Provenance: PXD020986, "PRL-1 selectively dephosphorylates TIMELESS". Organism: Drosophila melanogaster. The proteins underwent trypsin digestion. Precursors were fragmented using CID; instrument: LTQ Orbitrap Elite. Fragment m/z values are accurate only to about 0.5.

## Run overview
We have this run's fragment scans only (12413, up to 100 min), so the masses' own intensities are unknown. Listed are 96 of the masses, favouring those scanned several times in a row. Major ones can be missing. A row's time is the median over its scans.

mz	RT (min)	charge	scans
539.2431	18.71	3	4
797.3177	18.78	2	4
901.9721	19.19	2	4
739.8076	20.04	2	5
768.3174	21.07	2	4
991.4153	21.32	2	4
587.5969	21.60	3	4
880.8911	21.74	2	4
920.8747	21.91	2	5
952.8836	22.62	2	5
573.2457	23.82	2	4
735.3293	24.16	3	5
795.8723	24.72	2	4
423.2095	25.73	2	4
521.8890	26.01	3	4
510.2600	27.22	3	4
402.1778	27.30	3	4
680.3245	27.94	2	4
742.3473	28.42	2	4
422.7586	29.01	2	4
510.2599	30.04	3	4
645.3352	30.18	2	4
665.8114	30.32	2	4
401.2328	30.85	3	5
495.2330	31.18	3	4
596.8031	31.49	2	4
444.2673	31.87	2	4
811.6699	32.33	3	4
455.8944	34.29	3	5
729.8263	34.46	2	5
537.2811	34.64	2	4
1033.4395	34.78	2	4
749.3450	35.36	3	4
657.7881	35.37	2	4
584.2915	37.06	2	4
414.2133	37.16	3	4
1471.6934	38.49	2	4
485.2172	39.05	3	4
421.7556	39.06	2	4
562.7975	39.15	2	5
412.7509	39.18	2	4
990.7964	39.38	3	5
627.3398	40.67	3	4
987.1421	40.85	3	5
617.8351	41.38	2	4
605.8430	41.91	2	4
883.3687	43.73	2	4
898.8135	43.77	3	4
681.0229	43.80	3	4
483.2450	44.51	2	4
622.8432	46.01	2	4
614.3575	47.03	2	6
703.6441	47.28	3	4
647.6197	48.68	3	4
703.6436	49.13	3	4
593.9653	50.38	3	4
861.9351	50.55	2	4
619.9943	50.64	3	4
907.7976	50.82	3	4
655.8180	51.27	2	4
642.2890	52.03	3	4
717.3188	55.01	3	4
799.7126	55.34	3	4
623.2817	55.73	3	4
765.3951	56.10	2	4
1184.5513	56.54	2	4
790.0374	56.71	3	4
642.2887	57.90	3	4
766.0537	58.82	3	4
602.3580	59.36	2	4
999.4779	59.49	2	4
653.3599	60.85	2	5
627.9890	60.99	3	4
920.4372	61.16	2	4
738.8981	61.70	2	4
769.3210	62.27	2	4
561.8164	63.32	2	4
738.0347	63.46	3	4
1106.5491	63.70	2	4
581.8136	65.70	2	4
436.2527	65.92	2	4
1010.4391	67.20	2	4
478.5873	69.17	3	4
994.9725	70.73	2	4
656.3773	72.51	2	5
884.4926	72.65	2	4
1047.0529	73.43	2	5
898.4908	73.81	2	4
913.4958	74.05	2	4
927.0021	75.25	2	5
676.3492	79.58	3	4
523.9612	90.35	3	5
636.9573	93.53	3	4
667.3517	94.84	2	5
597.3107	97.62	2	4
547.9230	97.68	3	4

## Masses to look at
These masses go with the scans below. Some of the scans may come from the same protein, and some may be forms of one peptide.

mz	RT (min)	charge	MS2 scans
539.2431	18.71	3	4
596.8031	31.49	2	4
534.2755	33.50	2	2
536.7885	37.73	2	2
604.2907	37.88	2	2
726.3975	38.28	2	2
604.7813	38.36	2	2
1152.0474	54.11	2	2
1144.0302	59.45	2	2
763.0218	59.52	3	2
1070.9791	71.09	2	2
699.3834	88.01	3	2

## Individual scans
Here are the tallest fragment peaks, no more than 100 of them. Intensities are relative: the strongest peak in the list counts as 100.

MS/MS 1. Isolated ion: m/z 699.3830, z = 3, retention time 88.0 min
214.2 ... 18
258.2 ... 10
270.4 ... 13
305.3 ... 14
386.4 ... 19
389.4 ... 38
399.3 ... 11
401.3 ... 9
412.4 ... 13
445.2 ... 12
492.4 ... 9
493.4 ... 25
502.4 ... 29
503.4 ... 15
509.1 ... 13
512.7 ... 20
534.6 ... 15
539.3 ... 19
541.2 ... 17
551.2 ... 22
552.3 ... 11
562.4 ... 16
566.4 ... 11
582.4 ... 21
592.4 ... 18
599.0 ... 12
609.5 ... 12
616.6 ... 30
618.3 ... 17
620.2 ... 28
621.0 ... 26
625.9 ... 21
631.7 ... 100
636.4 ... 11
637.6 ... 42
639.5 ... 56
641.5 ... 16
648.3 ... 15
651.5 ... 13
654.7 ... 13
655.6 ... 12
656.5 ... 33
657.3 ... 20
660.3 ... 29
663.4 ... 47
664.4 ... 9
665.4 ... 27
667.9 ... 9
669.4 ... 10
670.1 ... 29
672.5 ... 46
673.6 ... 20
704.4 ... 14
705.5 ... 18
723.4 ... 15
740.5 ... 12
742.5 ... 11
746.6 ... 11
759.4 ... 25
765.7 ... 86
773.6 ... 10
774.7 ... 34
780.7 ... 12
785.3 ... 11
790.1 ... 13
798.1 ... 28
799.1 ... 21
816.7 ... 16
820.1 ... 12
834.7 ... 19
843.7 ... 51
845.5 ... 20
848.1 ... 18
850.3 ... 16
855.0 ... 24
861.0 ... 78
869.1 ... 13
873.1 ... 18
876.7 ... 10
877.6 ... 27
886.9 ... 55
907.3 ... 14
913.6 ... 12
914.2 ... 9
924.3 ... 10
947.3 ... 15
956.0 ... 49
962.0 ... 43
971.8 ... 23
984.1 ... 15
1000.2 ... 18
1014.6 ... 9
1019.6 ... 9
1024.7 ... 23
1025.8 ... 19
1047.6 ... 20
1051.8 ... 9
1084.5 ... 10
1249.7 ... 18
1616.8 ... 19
Fragment ions: 389.4: y3 +ITR | 502.4: y4 +L | 672.5: y6 +GI | 773.6: y7 +T | 886.9: y8 +L | 639.5: y11(2+) +LDY | 759.4: y14(2+) +PAA | 907.3: y18(2+) | 956.0: y19(2+) +P | 412.4: b5 | 1047.6: b12 | 798.1: b17(2+) | 562.4: b7-H2O | 673.6: y6 iso1
Putative IDs:
1. GEPGAPAPAALDYLTGILITR 0.98
From: Collagen alpha-1(IV) chain (Col4a1, P08120)

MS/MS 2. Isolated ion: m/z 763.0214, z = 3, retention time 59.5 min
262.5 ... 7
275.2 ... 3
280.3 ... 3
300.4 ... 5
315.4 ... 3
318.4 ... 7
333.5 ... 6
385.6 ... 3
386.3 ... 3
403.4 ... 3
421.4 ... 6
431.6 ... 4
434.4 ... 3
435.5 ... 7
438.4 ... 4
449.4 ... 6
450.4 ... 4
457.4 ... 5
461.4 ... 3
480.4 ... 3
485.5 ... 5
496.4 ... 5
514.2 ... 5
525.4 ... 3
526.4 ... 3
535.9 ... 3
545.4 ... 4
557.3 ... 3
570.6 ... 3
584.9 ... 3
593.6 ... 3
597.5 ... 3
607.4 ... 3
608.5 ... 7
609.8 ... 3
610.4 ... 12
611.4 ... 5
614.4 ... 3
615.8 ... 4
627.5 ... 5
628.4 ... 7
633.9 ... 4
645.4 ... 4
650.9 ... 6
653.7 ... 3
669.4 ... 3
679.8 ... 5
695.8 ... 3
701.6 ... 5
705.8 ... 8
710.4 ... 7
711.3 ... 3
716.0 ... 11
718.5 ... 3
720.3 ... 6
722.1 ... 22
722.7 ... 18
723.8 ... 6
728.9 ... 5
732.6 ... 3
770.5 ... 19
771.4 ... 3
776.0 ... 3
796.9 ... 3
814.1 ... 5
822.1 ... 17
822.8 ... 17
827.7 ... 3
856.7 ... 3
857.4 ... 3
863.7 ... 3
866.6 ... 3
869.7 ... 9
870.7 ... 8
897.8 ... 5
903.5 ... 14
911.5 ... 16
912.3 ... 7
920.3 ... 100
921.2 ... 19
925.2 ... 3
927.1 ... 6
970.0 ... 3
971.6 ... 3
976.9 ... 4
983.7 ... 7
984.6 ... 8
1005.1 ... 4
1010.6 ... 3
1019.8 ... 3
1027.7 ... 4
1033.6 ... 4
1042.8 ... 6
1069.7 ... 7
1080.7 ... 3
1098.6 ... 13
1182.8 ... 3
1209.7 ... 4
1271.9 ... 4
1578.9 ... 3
Fragment ions: 262.5: y2 +SR | 333.5: y3 +A | 496.4: y4 +Y | 610.4: y5 +N | 770.5: y6 +C[Carbamidomethyl] | 869.7: y7 +V | 983.7: y8 +N | 722.1: y12(2+) | 822.1: y14(2+) +LS | 920.3: y16(2+) +PV | 976.9: y17(2+) +L | 449.4: b4 | 315.4: y3-H2O | 318.4: b3-H2O | 827.7: b8-H2O | 611.4: y5 iso1 | 771.4: y6 iso1
Putative IDs:
1. FSTLPVLSC[Carbamidomethyl]GQNNVC[Carbamidomethyl]NYASR 0.99
From: Collagen alpha-1(IV) chain (Col4a1, P08120)

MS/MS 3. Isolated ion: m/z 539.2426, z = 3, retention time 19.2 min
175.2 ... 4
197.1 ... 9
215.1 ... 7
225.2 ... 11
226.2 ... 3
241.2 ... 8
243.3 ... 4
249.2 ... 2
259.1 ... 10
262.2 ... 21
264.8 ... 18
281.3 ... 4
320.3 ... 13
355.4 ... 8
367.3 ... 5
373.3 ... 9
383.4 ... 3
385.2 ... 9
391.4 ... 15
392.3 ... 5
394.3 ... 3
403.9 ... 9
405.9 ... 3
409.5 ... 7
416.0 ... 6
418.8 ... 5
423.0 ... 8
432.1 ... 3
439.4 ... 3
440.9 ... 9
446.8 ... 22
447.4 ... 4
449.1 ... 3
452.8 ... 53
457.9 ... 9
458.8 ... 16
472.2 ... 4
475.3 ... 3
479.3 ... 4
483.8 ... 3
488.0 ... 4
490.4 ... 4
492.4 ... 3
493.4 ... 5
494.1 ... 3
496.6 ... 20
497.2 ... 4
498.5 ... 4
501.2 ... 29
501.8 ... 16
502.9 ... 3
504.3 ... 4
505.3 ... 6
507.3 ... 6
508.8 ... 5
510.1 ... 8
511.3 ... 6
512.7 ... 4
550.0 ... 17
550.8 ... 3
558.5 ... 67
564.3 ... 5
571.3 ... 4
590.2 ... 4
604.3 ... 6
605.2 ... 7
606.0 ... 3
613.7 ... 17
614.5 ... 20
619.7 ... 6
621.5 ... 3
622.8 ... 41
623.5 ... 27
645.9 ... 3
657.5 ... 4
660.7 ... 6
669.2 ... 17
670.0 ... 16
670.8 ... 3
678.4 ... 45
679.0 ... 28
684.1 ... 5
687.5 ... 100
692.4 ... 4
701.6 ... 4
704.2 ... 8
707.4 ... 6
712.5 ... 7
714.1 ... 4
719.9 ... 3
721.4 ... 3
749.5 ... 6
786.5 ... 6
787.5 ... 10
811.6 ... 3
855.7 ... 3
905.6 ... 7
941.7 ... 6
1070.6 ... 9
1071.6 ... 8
Fragment ions: 175.2: y1 +R | 262.2: y2 +S | 391.4: y3 +E | 264.8: y4(2+) +H | 457.9: y7(2+) +KEE | 558.5: y9(2+) +NS | 622.8: y10(2+) +E | 687.5: y11(2+) +E | 458.8: y11(3+) | 496.6: y12(3+) +I | 225.2: b2-H2O | 215.1: a2 | 501.2: b4 or y8(2+) | 613.7: b10(2+) or y10-H2O(2+) | 392.3: y3 iso1
Putative IDs:
1. EIEENSKEEHESR 0.99
From: Ciz1 zinc finger protein, isoform A (Ciz1, Q9VT61)

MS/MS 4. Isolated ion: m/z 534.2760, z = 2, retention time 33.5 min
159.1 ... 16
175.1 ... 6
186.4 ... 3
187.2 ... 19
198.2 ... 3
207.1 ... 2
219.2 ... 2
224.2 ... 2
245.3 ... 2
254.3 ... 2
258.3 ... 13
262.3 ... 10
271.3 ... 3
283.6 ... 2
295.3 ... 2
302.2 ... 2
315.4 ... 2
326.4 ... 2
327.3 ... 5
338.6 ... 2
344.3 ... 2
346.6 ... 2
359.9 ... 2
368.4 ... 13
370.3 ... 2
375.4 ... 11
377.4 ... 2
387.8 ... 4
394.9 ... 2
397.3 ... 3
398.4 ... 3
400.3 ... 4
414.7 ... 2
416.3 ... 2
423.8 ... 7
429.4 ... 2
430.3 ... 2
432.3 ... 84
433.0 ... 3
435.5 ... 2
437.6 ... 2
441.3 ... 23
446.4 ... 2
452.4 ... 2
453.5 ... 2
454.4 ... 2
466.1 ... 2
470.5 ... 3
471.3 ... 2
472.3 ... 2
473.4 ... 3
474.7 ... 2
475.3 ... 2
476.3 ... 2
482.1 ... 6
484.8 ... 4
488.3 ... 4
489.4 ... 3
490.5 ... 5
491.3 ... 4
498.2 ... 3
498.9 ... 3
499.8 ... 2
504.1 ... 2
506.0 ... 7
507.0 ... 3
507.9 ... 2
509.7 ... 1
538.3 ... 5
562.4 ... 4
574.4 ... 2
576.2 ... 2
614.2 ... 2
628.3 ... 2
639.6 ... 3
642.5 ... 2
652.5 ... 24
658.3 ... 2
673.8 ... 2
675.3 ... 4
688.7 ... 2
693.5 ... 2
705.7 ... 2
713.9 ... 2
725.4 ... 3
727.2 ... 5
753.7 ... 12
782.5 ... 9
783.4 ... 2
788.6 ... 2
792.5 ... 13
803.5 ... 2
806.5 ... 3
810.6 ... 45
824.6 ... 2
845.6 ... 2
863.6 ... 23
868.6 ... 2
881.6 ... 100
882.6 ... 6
Fragment ions: 262.3: y2 +SR | 375.4: y3 +I | 538.3: y4 +Y | 652.5: y5 +N | 753.7: y6 +T | 810.6: y7 +G | 881.6: y8 +A | 441.3: y8(2+) | 187.2: b2 +SV | 258.3: b3 +A | 315.4: b4 +G | 416.3: b5 +T | 806.5: b8 +NYI | 368.4: y6-H2O(2+) | 792.5: y7-H2O | 863.6: y8-H2O | 432.3: y8-H2O(2+) | 159.1: a2 | 882.6: y8 iso1
Putative IDs:
1. SVAGTNYISR 0.99
From: Ciz1 zinc finger protein, isoform A (Ciz1, Q9VT61)

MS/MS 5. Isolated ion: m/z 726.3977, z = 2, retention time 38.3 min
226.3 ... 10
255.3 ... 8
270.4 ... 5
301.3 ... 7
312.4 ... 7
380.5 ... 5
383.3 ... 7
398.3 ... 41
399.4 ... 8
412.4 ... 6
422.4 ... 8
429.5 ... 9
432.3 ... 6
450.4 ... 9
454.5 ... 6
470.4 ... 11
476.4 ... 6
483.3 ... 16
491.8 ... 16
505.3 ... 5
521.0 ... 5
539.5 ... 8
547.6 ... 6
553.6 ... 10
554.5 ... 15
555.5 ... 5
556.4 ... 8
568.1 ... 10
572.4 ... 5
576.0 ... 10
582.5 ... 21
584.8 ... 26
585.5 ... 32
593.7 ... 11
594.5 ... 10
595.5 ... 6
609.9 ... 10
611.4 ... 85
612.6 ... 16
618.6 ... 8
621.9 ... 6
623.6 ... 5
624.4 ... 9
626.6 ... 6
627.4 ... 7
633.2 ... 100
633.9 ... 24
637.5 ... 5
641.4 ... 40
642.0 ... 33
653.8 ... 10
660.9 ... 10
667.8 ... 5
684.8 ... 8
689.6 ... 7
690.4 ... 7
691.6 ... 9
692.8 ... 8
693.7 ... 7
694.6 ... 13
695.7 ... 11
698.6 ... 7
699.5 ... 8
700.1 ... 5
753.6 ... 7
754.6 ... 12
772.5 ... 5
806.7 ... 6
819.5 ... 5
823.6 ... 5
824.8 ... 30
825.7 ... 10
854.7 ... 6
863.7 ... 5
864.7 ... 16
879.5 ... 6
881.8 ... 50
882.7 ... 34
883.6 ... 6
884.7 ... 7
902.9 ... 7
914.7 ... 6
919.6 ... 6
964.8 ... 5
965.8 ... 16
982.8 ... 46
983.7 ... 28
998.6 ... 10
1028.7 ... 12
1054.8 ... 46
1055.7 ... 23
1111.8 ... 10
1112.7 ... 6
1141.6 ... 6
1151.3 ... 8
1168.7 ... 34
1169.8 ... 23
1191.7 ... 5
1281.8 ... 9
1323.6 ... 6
Fragment ions: 301.3: y3 +GPK | 398.3: y4 +P | 554.5: y5 +R | 611.4: y6 +G | 824.8: y8 +NV | 881.8: y9 +G | 982.8: y10 +T | 491.8: y10(2+) | 1111.8: y11 +E | 556.4: y11(2+) | 1168.7: y12 +G | 1281.8: y13 +I | 641.4: y13(2+) | 470.4: b5 | 1054.8: b11 | 226.3: y2-H2O | 380.5: y4-H2O | 594.5: y6-NH3 | 806.7: y8-H2O | 864.7: y9-NH3 | 964.8: y10-H2O | 553.6: b6-H2O | 823.6: b9-H2O | 1191.7: b13-NH3 | 399.4: y4 iso1 | 555.5: y5 iso1 | 612.6: y6 iso1 | 825.7: y8 iso1 | 882.7: y9 iso1 | 983.7: y10 iso1 | 1055.7: b11 iso1 | 1112.7: y11 iso1 | 1169.8: y12 iso1
Putative IDs:
1. GLIGETGNVGRPGPK 0.99
From: Collagen alpha-1(IV) chain (Col4a1, P08120)

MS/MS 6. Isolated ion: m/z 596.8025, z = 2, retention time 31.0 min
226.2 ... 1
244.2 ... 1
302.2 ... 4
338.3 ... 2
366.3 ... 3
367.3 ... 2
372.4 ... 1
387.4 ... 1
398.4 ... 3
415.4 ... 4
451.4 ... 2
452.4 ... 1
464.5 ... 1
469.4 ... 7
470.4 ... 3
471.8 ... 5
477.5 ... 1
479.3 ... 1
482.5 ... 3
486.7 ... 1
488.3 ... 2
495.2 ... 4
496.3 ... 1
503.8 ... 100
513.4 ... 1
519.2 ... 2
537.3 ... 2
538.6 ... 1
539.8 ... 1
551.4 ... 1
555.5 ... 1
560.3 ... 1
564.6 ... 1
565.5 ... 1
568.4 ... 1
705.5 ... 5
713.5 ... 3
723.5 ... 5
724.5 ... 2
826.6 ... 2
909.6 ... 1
Fragment ions: 398.4: y4 | 495.2: y5 +P | 705.5: y7 +LP | 503.8: y10(2+) +PGM[Oxidation] | 496.3: y5 iso1
Putative IDs:
1. GEPGM[Oxidation]LPPPGPK 0.99
From: Collagen alpha-1(IV) chain (Col4a1, P08120)

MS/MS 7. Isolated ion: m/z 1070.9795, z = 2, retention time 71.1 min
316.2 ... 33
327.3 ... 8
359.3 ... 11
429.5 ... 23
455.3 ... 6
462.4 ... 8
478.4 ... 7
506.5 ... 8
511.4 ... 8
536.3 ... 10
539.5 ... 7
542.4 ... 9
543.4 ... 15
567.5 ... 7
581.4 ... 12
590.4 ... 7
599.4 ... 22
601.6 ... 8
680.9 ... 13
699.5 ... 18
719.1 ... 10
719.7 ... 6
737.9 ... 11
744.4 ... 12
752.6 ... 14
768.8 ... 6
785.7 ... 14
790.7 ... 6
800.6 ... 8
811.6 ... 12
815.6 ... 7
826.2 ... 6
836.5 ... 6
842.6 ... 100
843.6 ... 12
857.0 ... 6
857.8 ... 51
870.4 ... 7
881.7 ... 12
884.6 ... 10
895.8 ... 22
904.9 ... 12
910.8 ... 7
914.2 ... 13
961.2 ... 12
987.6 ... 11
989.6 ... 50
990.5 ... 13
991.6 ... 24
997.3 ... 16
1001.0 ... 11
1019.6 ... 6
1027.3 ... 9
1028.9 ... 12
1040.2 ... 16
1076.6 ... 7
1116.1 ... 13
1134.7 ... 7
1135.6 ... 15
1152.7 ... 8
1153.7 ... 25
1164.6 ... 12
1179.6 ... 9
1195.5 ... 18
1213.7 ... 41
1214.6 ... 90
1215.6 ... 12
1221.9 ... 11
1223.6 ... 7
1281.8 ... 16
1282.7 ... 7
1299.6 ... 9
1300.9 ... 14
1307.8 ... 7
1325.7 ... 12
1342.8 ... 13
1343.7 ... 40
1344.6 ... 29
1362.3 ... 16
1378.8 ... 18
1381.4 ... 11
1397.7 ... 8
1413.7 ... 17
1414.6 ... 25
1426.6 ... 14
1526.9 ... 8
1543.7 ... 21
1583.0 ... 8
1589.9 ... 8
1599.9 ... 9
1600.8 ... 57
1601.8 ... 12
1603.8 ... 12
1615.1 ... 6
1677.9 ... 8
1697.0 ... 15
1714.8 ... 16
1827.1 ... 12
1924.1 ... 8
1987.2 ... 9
Fragment ions: none
Putative IDs: none found

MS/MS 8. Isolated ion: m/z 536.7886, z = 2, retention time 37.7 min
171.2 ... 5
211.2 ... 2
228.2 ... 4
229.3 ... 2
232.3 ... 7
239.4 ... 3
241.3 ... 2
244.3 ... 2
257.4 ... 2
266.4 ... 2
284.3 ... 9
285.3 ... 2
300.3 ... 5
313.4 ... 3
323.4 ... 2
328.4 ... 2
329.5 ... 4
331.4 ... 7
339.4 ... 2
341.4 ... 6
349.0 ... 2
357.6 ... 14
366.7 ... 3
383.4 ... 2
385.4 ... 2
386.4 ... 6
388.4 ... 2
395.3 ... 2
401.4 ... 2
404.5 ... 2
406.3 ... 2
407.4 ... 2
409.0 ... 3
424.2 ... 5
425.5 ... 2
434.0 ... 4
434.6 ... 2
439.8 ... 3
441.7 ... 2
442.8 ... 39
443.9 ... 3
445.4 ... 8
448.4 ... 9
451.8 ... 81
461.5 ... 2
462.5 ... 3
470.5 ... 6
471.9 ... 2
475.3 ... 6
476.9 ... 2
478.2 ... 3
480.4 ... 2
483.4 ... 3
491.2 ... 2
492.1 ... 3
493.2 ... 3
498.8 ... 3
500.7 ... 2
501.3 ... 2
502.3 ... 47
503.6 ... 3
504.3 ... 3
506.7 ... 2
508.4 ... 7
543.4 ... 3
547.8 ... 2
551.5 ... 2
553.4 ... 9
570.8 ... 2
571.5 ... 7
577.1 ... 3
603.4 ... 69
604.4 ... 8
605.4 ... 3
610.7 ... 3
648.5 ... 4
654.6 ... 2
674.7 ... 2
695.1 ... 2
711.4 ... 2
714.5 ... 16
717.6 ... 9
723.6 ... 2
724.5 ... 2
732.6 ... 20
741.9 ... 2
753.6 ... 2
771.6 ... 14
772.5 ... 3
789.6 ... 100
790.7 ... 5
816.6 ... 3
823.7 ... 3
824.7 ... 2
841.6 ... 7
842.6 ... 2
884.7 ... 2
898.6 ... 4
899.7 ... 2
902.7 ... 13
Compared with scan 5, the neutral mass is about 379.22 Da lighter. Recurring here: scan 5's b5. Moved by the same mass: that scan's y6 to 232.3 (y2 here), y8 to 445.4 (y4 here), y9 to 502.3 (y5 here), y10 to 603.4 (y6 here), y11 to 732.6 (y7 here).
Fragment ions: 232.3: y2 +GR | 331.4: y3 +V | 445.4: y4 +N | 502.3: y5 +G | 603.4: y6 +T | 732.6: y7 +E | 789.6: y8 +G | 902.7: y9 +I | 451.8: y9(2+) | 284.3: b3 +GLI | 341.4: b4 +G | 470.5: b5 +E | 571.5: b6 +T | 841.6: b9 +GNV | 898.6: b10 +G | 714.5: y7-H2O | 771.6: y8-H2O | 323.4: b4-H2O | 553.4: b6-H2O | 823.7: b9-H2O | 604.4: y6 iso1 | 790.7: y8 iso1 | 824.7: b9-H2O iso1 | 842.6: b9 iso1 | 899.7: b10 iso1
Putative IDs:
1. GLIGETGNVGR 0.99
From: Collagen alpha-1(IV) chain (Col4a1, P08120)

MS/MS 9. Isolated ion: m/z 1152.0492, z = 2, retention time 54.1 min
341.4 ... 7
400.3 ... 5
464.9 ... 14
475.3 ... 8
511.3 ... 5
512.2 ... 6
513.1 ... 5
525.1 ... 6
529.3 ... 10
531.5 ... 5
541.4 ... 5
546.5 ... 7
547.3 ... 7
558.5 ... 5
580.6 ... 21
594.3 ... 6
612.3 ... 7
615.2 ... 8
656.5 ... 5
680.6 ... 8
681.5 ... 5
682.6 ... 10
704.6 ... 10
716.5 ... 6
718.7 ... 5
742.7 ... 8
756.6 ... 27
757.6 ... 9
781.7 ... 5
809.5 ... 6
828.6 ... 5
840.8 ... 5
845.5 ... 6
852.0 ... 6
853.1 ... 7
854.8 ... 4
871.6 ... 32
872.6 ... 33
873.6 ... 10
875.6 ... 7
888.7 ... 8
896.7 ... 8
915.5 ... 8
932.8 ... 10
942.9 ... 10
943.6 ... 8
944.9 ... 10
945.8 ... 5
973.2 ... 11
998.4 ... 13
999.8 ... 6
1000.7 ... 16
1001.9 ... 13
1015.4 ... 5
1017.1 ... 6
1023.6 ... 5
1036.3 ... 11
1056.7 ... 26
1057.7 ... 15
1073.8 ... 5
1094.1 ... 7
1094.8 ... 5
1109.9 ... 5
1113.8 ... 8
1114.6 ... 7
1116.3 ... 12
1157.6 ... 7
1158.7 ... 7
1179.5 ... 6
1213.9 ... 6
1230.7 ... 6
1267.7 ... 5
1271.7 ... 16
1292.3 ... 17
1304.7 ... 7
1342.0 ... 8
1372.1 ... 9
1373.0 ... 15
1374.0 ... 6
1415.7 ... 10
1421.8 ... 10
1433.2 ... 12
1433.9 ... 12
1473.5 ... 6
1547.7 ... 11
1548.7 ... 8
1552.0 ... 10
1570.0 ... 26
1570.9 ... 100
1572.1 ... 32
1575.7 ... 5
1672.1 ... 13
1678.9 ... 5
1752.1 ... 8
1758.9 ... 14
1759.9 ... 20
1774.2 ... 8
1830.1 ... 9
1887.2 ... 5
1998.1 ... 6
Fragment ions: none
Putative IDs: unassigned

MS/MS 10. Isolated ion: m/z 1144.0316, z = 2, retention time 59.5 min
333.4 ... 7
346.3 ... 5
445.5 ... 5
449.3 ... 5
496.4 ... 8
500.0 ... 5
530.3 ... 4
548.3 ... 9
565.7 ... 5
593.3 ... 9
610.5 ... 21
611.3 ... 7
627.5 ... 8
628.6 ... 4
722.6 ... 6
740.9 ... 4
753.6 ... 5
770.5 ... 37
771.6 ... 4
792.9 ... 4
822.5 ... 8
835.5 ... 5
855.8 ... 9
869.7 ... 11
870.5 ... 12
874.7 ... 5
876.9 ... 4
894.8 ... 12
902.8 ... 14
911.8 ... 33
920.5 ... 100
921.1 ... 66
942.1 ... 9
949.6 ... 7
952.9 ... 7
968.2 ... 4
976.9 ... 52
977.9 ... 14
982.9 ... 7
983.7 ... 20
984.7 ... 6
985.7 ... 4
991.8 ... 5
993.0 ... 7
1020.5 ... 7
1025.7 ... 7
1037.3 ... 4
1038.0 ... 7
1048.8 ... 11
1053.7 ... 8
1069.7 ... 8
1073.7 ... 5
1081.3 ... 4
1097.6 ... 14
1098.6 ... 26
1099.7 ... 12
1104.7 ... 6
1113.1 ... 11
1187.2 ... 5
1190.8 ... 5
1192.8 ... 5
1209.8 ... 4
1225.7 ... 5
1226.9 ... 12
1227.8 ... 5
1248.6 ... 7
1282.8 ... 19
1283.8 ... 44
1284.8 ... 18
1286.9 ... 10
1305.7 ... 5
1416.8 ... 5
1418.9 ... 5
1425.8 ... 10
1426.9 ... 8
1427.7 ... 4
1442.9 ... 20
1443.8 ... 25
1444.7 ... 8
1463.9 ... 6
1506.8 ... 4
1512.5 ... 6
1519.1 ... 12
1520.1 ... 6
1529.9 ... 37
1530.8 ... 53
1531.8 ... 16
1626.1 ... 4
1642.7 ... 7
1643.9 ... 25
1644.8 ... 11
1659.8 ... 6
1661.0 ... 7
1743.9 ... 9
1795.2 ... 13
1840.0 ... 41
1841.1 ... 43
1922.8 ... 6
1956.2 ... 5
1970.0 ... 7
Same neutral mass as scan 2, at another charge and at about the same time. Recurring here: scan 2's y3, y4, y5, y6, y7, y8 and y17(2+).
Fragment ions: 333.4: y3 +ASR | 496.4: y4 +Y | 610.5: y5 +N | 770.5: y6 +C[Carbamidomethyl] | 869.7: y7 +V | 983.7: y8 +N | 1097.6: y9 +N | 1225.7: y10 +Q | 1282.8: y11 +G | 1442.9: y12 +C[Carbamidomethyl] | 1529.9: y13 +S | 976.9: y17(2+) | 1190.8: b11 | 1418.9: b13 +NN | 753.6: y6-NH3 | 1425.8: y12-NH3 | 627.5: b6-H2O | 1286.9: b12-H2O | 1661.0: b15-NH3 | 611.3: y5 iso1 | 771.6: y6 iso1 | 984.7: y8 iso1 | 1426.9: y12-NH3 iso1
Putative IDs:
1. FSTLPVLSC[Carbamidomethyl]GQNNVC[Carbamidomethyl]NYASR 0.99
From: Collagen alpha-1(IV) chain (Col4a1, P08120)

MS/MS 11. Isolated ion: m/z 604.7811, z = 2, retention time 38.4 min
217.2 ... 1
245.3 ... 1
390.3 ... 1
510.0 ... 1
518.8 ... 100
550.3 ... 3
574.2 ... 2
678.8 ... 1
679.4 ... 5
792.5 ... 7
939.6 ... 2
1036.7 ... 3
Fragment ions: 390.3: y4 | 550.3: y5 +C[Carbamidomethyl] | 679.4: y6 +E | 792.5: y7 +I | 939.6: y8 +F | 1036.7: y9 +P | 518.8: y9(2+)
Putative IDs:
1. ATPFIEC[Carbamidomethyl]N[Deamidated]GAK 0.95
From: Collagen alpha-1(IV) chain (Col4a1, P08120)

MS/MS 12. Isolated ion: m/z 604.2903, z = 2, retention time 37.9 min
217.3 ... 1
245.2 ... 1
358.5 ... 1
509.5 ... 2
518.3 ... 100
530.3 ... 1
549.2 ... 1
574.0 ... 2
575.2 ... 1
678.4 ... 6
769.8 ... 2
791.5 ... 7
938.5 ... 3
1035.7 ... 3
Fragment ions: 678.4: y6 | 938.5: y8 +FI | 1035.7: y9 +P | 518.3: y9(2+) | 530.3: b5
Putative IDs:
1. ATPFIEC[Carbamidomethyl]NGAK 0.99
From: Collagen alpha-1(IV) chain (Col4a1, P08120)

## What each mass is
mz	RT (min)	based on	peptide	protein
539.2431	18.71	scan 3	EIEENSKEEHESR	Ciz1
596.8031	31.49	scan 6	GEPGM[Oxidation]LPPPGPK	Col4a1
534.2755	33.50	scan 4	SVAGTNYISR	Ciz1
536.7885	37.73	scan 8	GLIGETGNVGR	Col4a1
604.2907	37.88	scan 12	ATPFIEC[Carbamidomethyl]NGAK	Col4a1
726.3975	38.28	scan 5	GLIGETGNVGRPGPK	Col4a1
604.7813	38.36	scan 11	ATPFIEC[Carbamidomethyl]N[Deamidated]GAK	Col4a1
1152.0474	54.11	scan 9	unknown	-
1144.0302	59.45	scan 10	FSTLPVLSC[Carbamidomethyl]GQNNVC[Carbamidomethyl]NYASR	Col4a1
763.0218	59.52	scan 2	FSTLPVLSC[Carbamidomethyl]GQNNVC[Carbamidomethyl]NYASR	Col4a1
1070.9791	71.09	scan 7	unknown	-
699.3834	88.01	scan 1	GEPGAPAPAALDYLTGILITR	Col4a1

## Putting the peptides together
- Scans 1, 2, 5, 6, 8, 10, 11 and 12: 6 peptides of Collagen alpha-1(IV) chain (Col4a1, P08120). These scans cover residues 1456-1467, 1504-1518, 1540-1560, 1607-1626 and 1718-1728 of its 1779 residues.
- Scans 3 and 4: 2 peptides of Ciz1 zinc finger protein, isoform A (Ciz1, Q9VT61). These scans cover residues 191-200 and 526-538 of its 919 residues.